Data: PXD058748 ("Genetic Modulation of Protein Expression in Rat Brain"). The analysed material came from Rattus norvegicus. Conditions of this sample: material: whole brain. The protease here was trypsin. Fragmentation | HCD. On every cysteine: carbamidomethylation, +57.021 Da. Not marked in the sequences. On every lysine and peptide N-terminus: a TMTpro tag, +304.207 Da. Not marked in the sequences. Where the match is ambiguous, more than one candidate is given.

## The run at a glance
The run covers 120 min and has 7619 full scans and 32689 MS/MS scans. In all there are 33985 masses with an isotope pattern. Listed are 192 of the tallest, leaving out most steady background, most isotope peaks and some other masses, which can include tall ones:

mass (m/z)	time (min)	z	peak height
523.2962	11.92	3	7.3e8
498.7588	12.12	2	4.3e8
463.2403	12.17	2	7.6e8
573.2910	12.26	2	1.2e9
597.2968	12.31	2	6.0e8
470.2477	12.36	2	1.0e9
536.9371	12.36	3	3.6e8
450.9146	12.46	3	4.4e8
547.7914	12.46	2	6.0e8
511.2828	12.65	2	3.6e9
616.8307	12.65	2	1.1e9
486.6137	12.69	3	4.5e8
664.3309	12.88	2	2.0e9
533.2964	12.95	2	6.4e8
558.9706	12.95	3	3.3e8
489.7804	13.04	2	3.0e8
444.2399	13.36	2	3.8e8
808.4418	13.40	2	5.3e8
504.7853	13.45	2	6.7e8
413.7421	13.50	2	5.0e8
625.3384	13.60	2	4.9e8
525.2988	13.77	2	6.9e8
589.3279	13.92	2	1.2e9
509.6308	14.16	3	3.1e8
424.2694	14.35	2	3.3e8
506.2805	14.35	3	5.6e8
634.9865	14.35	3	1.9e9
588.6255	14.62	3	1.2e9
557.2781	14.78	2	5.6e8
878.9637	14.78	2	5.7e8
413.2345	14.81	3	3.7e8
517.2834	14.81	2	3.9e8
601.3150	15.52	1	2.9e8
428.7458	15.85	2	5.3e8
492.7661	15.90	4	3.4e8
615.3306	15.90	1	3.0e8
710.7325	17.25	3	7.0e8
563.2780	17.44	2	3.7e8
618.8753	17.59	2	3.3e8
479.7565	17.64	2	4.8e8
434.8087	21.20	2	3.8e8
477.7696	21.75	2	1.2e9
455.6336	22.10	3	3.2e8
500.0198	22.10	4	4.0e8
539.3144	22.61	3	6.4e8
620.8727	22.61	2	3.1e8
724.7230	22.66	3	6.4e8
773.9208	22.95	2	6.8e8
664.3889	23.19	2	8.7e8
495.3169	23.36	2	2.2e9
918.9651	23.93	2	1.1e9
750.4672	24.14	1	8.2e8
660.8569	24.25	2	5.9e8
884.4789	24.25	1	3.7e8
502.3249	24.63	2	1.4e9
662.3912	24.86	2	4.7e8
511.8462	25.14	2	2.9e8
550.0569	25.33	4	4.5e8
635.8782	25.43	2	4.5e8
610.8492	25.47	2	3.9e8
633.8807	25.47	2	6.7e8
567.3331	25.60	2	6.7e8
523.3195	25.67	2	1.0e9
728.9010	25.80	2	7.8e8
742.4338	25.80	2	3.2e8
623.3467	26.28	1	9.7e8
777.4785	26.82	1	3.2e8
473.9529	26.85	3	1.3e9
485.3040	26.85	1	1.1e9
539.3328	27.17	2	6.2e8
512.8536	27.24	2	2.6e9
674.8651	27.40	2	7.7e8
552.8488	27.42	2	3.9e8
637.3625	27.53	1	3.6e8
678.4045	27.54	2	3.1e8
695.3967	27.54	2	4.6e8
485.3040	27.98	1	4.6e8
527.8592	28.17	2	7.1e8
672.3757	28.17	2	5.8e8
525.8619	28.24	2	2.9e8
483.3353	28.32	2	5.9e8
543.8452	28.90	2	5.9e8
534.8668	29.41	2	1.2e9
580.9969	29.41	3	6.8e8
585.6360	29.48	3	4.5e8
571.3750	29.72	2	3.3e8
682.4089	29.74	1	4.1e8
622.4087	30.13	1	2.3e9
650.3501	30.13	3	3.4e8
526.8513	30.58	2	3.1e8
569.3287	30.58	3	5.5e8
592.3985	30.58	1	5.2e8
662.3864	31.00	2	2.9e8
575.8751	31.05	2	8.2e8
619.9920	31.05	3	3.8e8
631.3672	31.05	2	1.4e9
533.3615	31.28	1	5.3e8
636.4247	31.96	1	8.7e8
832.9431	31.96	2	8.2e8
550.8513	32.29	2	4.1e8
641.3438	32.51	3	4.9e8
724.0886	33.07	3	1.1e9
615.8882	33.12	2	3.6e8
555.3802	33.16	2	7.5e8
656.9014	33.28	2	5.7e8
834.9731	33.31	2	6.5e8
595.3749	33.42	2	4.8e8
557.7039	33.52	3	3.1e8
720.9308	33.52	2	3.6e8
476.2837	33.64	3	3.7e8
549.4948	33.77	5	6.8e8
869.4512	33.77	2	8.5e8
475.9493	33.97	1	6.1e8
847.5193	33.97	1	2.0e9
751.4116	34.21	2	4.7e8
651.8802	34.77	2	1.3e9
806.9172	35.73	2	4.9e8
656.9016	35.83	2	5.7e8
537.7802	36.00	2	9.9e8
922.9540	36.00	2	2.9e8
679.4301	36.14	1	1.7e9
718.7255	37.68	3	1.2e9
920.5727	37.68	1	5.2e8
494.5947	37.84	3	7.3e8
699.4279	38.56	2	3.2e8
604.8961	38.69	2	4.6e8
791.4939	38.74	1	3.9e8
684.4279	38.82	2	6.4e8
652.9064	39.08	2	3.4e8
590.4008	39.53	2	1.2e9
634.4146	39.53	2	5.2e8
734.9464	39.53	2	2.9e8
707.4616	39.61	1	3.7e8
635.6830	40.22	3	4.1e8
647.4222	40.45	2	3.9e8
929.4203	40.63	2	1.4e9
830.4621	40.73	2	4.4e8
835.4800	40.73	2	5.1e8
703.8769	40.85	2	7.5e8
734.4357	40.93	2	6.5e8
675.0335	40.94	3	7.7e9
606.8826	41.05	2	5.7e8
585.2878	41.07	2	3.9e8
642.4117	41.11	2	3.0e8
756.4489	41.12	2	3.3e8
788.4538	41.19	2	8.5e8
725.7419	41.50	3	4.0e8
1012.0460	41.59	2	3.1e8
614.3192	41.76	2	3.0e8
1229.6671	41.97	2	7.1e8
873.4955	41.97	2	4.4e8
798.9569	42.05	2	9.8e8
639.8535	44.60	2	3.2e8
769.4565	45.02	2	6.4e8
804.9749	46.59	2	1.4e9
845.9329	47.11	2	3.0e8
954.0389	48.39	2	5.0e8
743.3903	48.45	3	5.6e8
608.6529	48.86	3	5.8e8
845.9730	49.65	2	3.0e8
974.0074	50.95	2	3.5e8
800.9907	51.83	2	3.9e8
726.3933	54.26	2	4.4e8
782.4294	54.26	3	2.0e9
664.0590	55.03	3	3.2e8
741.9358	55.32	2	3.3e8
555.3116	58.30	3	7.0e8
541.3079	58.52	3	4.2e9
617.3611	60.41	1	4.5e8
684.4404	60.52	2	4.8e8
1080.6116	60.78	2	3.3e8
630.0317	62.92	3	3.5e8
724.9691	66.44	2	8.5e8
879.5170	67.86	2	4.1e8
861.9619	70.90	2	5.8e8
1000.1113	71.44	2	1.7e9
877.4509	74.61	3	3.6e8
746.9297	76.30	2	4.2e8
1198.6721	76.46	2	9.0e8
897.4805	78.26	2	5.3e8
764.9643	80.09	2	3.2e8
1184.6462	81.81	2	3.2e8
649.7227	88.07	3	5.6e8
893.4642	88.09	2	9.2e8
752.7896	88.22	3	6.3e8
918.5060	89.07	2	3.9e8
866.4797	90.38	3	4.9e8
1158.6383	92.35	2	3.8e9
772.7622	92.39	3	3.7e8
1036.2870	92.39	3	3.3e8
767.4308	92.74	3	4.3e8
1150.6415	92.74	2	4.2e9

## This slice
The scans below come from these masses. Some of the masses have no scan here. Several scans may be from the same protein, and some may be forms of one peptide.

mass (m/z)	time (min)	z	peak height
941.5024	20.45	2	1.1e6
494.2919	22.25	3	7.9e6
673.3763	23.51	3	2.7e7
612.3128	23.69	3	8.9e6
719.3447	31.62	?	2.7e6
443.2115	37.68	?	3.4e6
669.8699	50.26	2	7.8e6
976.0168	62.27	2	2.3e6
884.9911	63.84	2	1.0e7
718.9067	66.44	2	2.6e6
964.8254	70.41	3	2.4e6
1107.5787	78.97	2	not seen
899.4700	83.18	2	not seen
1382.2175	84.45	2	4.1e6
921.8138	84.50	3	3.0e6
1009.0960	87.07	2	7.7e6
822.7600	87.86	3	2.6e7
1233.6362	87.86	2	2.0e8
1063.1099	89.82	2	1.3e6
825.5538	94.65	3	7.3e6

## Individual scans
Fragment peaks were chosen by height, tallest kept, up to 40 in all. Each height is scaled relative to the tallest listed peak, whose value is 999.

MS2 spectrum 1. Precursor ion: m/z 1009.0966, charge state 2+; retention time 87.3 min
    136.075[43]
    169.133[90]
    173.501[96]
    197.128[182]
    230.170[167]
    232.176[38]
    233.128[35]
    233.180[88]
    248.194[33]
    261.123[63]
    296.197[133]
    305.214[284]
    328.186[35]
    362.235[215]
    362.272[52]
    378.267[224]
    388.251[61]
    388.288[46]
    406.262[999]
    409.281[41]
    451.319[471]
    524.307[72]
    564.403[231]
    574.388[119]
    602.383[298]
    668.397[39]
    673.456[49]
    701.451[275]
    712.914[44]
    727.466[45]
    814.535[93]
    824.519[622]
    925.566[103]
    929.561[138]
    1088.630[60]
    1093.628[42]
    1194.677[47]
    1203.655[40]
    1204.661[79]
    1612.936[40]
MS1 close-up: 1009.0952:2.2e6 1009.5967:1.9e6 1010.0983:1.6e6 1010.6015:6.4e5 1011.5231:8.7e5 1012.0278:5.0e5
Identified fragments: b1 (406.262) | y4 (824.519) | y1 (451.319) | b3 (602.383) | intact tag (305.214) | b4 (701.451) | y2 (564.403) | a1 (378.267) | int. PV (197.128) | b6 (929.561) | int. PVV (296.197) | a3 (574.388) | y5 (925.566) | b5 (814.535) | int. PV-CO (169.133) | int. PVVID (524.307) | int. PY (261.123) | y6 (1088.630) | a4 (673.456) | y3 (727.466) | imm. Y (136.075) | int. PVVI (409.281) | y7 (1203.655) | int. VID (328.186) | int. PY-CO (233.128)
Shortlist:
1. TPVVIDYTPYLK 99%
Protein: RUN domain-containing protein 3A (Rundc3a, A6HJI8)

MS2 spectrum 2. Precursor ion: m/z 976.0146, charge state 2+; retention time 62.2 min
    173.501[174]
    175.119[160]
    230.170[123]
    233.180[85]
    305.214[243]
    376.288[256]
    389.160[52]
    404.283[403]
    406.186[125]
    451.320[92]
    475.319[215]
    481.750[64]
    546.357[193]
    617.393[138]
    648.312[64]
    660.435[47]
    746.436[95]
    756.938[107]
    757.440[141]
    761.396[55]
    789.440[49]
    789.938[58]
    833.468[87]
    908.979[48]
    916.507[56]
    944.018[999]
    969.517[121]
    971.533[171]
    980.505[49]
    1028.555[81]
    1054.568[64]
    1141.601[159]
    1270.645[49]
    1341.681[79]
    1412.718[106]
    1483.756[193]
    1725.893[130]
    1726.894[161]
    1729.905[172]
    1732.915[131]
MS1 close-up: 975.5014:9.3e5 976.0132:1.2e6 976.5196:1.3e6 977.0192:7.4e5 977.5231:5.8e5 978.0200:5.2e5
Identified fragments: precursor-CH4SO++ (944.018) | b1 (404.283) | a1 (376.288) | intact tag (305.214) | b2 (475.319) | b3 (546.357) | y14-CH4SO (1483.756) | y8 (971.533) | y1 (175.119) | y10-CH4SO (1141.601) | b4 (617.393) | y3 (406.186) | y13-CH4SO (1412.718) | b5 (746.436) | b6 (833.468) | y12-CH4SO (1341.681) | y5 (648.312) | y9-CH4SO (1054.568) | b7-CH4SO (916.507) | y6 (761.396) | y3-NH3 (389.160) | y11-CH4SO (1270.645) | b7 (980.505)
Shortlist:
1. VAAAESM[Oxidation]PLLLECAR 99%
Protein: Importin 5 (Ipo5, A0ABK0LAL4)

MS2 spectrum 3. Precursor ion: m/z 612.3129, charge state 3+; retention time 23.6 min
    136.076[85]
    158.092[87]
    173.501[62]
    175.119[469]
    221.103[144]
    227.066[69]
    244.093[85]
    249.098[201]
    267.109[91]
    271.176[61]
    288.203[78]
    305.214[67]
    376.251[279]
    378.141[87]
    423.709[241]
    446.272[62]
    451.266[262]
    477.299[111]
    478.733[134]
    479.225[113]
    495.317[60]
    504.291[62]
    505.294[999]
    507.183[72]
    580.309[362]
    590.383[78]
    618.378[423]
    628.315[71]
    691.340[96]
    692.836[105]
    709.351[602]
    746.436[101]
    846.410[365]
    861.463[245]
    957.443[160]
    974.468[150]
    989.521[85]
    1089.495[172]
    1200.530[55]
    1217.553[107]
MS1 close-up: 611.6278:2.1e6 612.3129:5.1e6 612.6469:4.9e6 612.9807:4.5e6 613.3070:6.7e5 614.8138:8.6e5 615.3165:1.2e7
Identified fragments: b2 (505.294) | y5 (709.351) | y1 (175.119) | b3 (618.378) | y6 (846.410) | y4 (580.309) | b1 (376.251) | y3 (451.266) | b5 (861.463) | y6++ (423.709) | int. HE-H2O (249.098) | y8 (1089.495) | y7-NH3 (957.443) | y7 (974.468) | y7-H2O++ (478.733) | y7-NH3++ (479.225) | a2 (477.299) | y9 (1217.553) | b9++ (692.836) | b4 (746.436) | y5-H2O (691.340) | int. HE (267.109) | y1-NH3 (158.092) | imm. Y (136.076) | int. QD (244.093) | b6 (989.521) | y2 (288.203) | a3 (590.383) | b8++ (628.315) | intact tag (305.214) | y2-NH3 (271.176) | y9-NH3 (1200.530)
Shortlist:
1. AEIQDQHEEYIR 99%
Protein: Kinesin-like protein KIF3C (Kif3c, O55165)

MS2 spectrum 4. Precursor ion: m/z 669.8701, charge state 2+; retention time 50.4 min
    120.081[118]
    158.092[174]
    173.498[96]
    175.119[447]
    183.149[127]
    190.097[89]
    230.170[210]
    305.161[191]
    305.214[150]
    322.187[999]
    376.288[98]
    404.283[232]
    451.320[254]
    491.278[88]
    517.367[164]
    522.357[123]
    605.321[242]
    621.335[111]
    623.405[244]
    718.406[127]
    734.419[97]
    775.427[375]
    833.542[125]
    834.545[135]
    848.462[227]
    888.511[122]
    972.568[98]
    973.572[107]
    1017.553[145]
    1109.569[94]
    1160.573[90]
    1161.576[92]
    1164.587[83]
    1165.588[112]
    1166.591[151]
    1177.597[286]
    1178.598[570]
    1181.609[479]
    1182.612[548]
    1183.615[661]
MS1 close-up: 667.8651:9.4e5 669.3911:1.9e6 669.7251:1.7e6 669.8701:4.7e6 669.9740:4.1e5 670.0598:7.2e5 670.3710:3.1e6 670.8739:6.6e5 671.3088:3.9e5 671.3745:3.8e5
Identified fragments: y2 (322.187) | y1 (175.119) | b5 (775.427) | b3 (605.321) | y7 (848.462) | y2-NH3 (305.161) | y1-NH3 (158.092) | intact tag (305.214) | b7 (1017.553) | b4 (718.406) | b6 (888.511) | imm. F (120.081) | y5 (621.335) | y6 (734.419) | b2 (491.278)
Shortlist:
1. GENLGLEFR 99%
Protein: Plexin-A4 (Plxna4, D3ZES7)

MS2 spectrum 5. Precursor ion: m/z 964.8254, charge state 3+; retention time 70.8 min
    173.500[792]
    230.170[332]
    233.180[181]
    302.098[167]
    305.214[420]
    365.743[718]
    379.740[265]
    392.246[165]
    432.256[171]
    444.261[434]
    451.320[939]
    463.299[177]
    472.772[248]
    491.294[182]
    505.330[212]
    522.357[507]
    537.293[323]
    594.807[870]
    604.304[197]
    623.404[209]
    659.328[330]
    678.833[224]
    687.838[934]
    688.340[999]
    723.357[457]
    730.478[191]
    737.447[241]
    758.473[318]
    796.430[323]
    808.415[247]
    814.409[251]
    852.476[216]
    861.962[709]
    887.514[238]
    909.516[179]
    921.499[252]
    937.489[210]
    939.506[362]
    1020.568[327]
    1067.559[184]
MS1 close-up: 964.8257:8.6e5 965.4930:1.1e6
Identified fragments: y1 (451.320) | y2 (522.357) | intact tag (305.214) | y6 (939.506) | b5-CH4SO (758.473) | y6-H2O (921.499) | y4 (737.447) | b6-CH4SO (887.514) | y5 (852.476) | b2 (505.330) | y3 (623.404) | int. GED (302.098) | b1 (392.246)
Shortlist:
1. SIM[Oxidation]GLEGEDEGAISMLSDNTAK 60%
2. SIMGLEGEDEGAISM[Oxidation]LSDNTAK 30%
Too few site-determining ions to place the modification firmly.
Protein: Sec1 family domain-containing protein 1 (Scfd1, Q62991)

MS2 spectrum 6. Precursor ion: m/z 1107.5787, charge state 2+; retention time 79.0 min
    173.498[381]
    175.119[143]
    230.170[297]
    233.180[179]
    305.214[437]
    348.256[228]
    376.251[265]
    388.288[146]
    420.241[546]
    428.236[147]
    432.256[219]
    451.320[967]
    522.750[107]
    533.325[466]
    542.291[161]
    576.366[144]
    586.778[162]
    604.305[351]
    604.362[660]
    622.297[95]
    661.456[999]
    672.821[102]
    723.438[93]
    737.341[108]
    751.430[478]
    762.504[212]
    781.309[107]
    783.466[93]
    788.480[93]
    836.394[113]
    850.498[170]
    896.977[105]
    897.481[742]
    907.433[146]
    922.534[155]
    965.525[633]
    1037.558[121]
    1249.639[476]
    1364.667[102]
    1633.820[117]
Identified fragments: y3 (661.456) | y1 (451.320) | b3 (604.362) | b6 (965.525) | b1 (420.241) | b4 (751.430) | y8 (1249.639) | b2 (533.325) | intact tag (305.214) | y4 (762.504) | b5 (850.498) | y5 (922.534) | a3 (576.366) | y6 (1037.558) | y9 (1364.667) | a4 (723.438)
Shortlist:
1. DLAFVDPDDCTPLK 99%
Protein: Metal transporter CNNM4 (Cnnm4, P0C588) (or a close relative)

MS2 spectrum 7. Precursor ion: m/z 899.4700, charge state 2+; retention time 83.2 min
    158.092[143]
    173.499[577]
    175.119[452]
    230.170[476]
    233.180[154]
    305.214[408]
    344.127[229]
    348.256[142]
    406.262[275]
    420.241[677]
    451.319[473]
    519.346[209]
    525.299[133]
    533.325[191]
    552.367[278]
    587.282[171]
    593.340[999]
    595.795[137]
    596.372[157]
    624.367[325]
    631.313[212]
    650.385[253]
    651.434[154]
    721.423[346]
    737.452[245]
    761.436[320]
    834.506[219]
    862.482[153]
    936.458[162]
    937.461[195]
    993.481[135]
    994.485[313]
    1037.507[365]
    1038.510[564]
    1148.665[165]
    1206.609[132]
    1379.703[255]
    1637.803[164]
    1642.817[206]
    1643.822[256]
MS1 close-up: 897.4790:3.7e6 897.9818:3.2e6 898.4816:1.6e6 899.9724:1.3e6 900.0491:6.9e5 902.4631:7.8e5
Identified fragments: y5 (593.340) | b1 (420.241) | y1 (175.119) | intact tag (305.214) | y9 (1037.507) | b4 (761.436) | int. PMD (344.127) | b2 (533.325) | y8 (936.458) | b5 (862.482) | y1-NH3 (158.092)
Shortlist:
1. DIIDTPMDFATVR 99%
Protein: Pleckstrin homology domain interacting protein (Phip, F1M3B3)

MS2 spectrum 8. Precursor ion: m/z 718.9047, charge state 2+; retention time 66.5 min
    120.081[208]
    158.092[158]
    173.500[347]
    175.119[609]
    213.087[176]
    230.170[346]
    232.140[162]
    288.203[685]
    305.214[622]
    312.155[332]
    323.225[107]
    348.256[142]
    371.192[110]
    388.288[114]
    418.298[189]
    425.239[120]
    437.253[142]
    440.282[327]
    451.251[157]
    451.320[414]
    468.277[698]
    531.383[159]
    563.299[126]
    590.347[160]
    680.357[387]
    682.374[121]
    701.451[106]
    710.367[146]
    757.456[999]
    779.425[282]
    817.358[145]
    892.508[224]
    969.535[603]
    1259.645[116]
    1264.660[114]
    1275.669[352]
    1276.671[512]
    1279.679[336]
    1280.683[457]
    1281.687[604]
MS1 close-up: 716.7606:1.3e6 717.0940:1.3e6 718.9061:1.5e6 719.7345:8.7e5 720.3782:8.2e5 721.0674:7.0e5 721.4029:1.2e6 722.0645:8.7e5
Identified fragments: y6 (757.456) | b1 (468.277) | y2 (288.203) | intact tag (305.214) | y1 (175.119) | y8 (969.535) | b3 (680.357) | int. PDV (312.155) | a1 (440.282) | b4 (779.425) | b5 (892.508) | int. PD (213.087) | y1-NH3 (158.092) | int. PDVI (425.239) | int. IQE (371.192)
Shortlist:
1. YPDVIQELR 99%
Protein: Metal transporter CNNM4 (Cnnm4, P0C588)

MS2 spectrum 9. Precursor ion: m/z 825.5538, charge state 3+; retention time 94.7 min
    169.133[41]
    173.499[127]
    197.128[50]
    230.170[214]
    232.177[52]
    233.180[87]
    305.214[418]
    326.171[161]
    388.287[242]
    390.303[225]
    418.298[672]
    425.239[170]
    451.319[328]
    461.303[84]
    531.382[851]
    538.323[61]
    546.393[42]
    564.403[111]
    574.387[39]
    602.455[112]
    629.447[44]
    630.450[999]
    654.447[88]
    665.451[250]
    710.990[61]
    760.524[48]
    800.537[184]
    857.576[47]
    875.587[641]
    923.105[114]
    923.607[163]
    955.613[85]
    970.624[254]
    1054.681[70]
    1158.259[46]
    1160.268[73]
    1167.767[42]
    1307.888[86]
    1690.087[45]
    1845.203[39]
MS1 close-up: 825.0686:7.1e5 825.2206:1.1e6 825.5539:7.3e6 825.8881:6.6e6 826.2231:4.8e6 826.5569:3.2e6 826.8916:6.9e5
Identified fragments: b3 (630.450) | b2 (531.382) | b1 (418.298) | y5 (875.587) | intact tag (305.214) | y1 (451.319) | int. PVEVIK (970.624) | y3 (665.451) | a1 (390.303) | b9++ (800.537) | int. VPVE (425.239) | y11++ M+1 (923.607) | int. PVE (326.171) | y11++ (923.105) | a3 (602.455) | y2 (564.403) | y6++ (654.447) | y6 (1307.888) | b6 (955.613) | b7 (1054.681) | int. PVEVI (538.323) | y7++ (710.990) | int. VP (197.128) | y8++ (760.524) | y5-H2O (857.576) | b8 (1167.767) | y2-H2O (546.393) | int. VP-CO (169.133) | y11 (1845.203)
Shortlist:
1. ILVPVEVIKPITLK 99%
Protein: Plexin-A4 (Plxna4, D3ZES7)

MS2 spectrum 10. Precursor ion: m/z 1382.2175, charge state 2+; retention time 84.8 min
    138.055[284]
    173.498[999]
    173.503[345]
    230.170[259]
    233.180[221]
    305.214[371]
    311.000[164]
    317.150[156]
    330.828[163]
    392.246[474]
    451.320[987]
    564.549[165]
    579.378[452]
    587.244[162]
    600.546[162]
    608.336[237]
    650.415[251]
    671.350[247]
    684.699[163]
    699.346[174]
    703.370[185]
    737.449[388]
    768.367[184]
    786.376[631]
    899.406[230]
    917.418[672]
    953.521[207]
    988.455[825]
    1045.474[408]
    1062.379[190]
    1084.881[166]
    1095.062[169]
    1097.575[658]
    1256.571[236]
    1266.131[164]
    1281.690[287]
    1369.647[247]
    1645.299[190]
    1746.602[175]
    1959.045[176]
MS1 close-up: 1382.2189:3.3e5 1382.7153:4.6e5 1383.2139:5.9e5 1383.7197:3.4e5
Identified fragments: y1 (451.320) | b6 (988.455) | b5 (917.418) | y8 (1097.575) | b4 (786.376) | b1 (392.246) | y2 (579.378) | b7 (1045.474) | y4 (737.449) | intact tag (305.214) | y10 (1281.690) | y3 (650.415) | a3 (671.350) | b10 (1369.647) | b9 (1256.571) | b5-H2O (899.406) | y6 (953.521) | b4-H2O (768.367) | b3 (699.346)
Shortlist:
1. SFCSMAGPNLIAIGSSESAQK 99%
Protein: N(G),N(G)-dimethylarginine dimethylaminohydrolase 1 (Ddah1, O08557)

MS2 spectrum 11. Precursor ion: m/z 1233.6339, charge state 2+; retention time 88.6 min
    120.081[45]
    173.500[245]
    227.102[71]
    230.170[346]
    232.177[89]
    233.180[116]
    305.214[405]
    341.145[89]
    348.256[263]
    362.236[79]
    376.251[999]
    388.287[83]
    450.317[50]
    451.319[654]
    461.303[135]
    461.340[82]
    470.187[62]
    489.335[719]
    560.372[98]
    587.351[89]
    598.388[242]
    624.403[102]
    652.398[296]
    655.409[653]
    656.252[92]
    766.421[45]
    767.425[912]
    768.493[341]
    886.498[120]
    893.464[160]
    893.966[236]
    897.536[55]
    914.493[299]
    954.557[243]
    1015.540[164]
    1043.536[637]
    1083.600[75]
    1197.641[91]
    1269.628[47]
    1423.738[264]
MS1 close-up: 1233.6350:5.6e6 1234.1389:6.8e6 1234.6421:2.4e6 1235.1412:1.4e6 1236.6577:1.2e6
Identified fragments: b1 (376.251) | b4 (767.425) | b2 (489.335) | y1 (451.319) | y3 (655.409) | b6 (1043.536) | intact tag (305.214) | y4 (768.493) | b5 (914.493) | b3 (652.398) | y10 (1423.738) | a1 (348.256) | y6 (954.557) | y2 (598.388) | a6 (1015.540) | a5 (886.498) | a3 (624.403) | int. PENEGE (656.252) | y8 (1197.641) | int. PEN (341.145) | a2 (461.340) | y7 (1083.600) | int. EP (227.102) | int. EPEN (470.187) | y5 (897.536) | b8 (1269.628) | imm. F (120.081)
Shortlist:
1. ALYDFEPENEGELGFK 99%
Protein: Endophilin-A1 (Sh3gl2, O35179)

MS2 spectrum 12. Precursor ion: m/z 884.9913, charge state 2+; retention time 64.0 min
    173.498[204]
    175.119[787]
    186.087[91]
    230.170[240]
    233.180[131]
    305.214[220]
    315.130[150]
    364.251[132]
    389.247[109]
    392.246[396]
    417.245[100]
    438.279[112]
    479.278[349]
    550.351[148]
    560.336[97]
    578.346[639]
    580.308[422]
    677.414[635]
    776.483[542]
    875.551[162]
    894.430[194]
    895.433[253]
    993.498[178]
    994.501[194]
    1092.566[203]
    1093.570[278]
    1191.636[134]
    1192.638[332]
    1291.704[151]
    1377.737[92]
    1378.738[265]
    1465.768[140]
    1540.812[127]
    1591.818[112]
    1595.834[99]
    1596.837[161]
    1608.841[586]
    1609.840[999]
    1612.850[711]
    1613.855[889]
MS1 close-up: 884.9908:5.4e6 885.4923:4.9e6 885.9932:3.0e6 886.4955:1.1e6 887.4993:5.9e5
Identified fragments: y1 (175.119) | b3 (578.346) | b4 (677.414) | b5 (776.483) | y4 (580.308) | b1 (392.246) | b2 (479.278) | intact tag (305.214) | y9 (1092.566) | y8 M+1 (994.501) | y7 (894.430) | y8 (993.498) | b6 (875.551) | int. GQE (315.130) | a3 (550.351) | y10 (1191.636) | a1 (364.251) | y3 (417.245) | b3-H2O (560.336) | y12 (1377.737) | int. GQ (186.087)
Shortlist:
1. SSVVVVGQEYLER 99%
Protein: Acyl-CoA synthetase family member 3 (Acsf3, D3ZUX7)

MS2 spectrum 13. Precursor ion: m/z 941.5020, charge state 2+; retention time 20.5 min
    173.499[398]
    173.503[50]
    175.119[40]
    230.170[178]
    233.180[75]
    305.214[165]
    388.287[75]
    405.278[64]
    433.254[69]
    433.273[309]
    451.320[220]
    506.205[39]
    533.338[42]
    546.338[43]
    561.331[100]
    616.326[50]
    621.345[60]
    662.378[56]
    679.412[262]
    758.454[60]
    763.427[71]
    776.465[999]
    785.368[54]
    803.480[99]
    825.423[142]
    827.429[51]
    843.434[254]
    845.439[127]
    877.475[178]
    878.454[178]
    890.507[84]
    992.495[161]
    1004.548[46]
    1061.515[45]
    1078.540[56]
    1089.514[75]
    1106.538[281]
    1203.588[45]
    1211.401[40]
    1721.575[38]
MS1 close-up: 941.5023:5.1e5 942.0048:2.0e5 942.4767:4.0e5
Identified fragments: y4 (776.465) | b1 (433.273) | b7 (1106.538) | y3 (679.412) | y1 (451.320) | b5 (878.454) | intact tag (305.214) | b6 (992.495) | b2 (561.331) | y5 (890.507) | b7-NH3 (1089.514) | b4 (763.427) | a1 (405.278) | y4-H2O (758.454) | b3 (662.378) | a7 (1078.540) | y6 (1004.548) | b8 (1203.588) | a2 (533.338)
Shortlist:
1. QQTTDNNPPMK 99%
Protein: Required for meiotic nuclear division 5 homolog A (Rmnd5a, A0ABK0M194)

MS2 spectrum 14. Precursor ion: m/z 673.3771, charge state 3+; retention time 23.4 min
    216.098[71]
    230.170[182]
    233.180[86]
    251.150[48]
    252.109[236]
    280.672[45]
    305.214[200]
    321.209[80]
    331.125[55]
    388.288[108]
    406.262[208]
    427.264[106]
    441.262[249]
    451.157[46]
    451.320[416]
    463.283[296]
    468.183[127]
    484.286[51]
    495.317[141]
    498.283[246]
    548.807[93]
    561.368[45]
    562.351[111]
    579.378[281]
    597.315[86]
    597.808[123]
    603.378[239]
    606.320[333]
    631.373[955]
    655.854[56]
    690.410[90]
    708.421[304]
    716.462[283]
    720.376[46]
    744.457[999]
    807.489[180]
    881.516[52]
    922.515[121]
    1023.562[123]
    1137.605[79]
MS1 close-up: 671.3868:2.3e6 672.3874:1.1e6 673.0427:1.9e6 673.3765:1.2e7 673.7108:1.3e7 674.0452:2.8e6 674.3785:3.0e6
Identified fragments: b5 (744.457) | b4 (631.373) | y1 (451.320) | b9++ (606.320) | y3 (708.421) | b2 (463.283) | a5 (716.462) | y2 (579.378) | b6++ (441.262) | b7++ (498.283) | a4 (603.378) | int. HN (252.109) | b1 (406.262) | intact tag (305.214) | y4 (807.489) | int. HNTD (468.183) | y6 (1023.562) | b9-NH3++ (597.808) | y5 (922.515) | y2-NH3 (562.351) | b8++ (548.807) | y3-H2O (690.410) | b9-H2O++ (597.315) | y7 (1137.605) | int. NT (216.098) | b10++ (655.854) | int. NTD (331.125) | b6 (881.516) | int. LH (251.150) | b11++ (720.376) | y2-H2O (561.368)
Shortlist:
1. TGPALHNTDVEQK 99%
Protein: G-substrate phosphatase inhibitor (Ppp1r17, A6K100)

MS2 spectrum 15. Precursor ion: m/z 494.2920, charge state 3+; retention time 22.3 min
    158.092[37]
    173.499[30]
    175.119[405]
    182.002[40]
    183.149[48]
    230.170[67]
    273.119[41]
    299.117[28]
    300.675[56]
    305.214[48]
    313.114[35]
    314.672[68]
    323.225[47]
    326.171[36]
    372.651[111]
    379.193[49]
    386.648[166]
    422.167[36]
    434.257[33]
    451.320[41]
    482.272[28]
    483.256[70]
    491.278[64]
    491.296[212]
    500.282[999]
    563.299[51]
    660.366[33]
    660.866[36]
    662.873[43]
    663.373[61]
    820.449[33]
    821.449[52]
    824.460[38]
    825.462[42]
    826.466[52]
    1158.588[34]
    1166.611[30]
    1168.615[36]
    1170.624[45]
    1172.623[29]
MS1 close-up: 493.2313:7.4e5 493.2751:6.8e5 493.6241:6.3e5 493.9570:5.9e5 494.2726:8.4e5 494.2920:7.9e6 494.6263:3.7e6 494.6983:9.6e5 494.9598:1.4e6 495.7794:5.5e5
Identified fragments: y4 (500.282) | y1 (175.119) | b3++ (491.296) | y4-NH3 (483.256) | intact tag (305.214) | y2-NH3 (273.119) | y1-NH3 (158.092) | int. DPL (326.171) | y4-H2O (482.272)
Shortlist:
1. KEDPLDR 80%
Protein: Rho GTPase-activating protein 21 (Arhgap21, A0A8I6GDA1), if the peptide is right

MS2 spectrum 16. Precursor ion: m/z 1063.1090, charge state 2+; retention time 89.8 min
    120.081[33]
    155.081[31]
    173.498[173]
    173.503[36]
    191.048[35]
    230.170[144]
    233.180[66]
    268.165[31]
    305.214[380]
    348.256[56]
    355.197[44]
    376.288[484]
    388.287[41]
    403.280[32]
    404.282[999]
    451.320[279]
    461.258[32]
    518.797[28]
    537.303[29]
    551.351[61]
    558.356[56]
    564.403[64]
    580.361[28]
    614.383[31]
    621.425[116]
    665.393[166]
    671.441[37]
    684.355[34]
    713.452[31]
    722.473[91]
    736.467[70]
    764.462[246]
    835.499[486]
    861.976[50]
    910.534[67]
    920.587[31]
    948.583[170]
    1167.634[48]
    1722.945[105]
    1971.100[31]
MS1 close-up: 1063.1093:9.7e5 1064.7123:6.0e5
Identified fragments: b1 (404.282) | y5-H2O (835.499) | a1 (376.288) | intact tag (305.214) | y1 (451.320) | y3 (621.425) | y4 (722.473) | y6 (910.534) | y2 (564.403) | b3 (558.356) | y8 (1167.634) | int. PGIS (355.197) | b4 (671.441) | int. PG (155.081) | int. PGI (268.165)
Shortlist:
1. VPGISSIEQGMTGLK 99%
Protein: YTH domain-containing family protein (Ythdf3, A6IH99)

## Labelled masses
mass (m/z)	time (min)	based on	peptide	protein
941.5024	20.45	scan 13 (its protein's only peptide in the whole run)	QQTTDNNPPMK	Rmnd5a (rests on one peptide)
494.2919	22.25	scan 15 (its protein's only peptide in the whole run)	KEDPLDR (uncertain)	Arhgap21, if the peptide is right (rests on one peptide)
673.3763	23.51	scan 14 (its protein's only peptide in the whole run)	TGPALHNTDVEQK	Ppp1r17 (rests on one peptide)
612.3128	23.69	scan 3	AEIQDQHEEYIR	Kif3c
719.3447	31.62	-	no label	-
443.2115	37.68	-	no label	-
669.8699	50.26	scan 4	GENLGLEFR	Plxna4
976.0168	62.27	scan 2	VAAAESM[Oxidation]PLLLECAR	Ipo5
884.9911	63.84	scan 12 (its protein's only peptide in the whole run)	SSVVVVGQEYLER	Acsf3 (rests on one peptide)
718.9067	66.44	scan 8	YPDVIQELR	Cnnm4
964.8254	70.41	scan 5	SIM[Oxidation]GLEGEDEGAISMLSDNTAK (site uncertain)	Scfd1
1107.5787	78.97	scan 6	DLAFVDPDDCTPLK	Cnnm4 (or a close relative)
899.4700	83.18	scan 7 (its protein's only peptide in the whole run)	DIIDTPMDFATVR	Phip (rests on one peptide)
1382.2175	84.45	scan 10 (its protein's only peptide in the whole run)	SFCSMAGPNLIAIGSSESAQK	Ddah1 (rests on one peptide)
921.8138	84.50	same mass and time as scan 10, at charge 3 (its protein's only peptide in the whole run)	SFCSMAGPNLIAIGSSESAQK	Ddah1 (rests on one peptide)
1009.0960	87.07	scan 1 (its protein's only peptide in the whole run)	TPVVIDYTPYLK	Rundc3a (rests on one peptide)
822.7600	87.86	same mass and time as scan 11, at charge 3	ALYDFEPENEGELGFK	Sh3gl2
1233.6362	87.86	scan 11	ALYDFEPENEGELGFK	Sh3gl2
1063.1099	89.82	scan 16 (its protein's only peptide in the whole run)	VPGISSIEQGMTGLK	Ythdf3 (rests on one peptide)
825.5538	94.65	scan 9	ILVPVEVIKPITLK	Plxna4

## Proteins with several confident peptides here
- Scans 4 and 9: 2 peptides of Plexin-A4 (Plxna4, D3ZES7). These scans cover residues 709-722 and 879-887 of its 1893 residues.
- Scans 6 and 8: 2 peptides of Metal transporter CNNM4 (Cnnm4, P0C588). These scans cover residues 424-437 and 579-587 of its 772 residues. 1 of the peptides could also come from a close relative.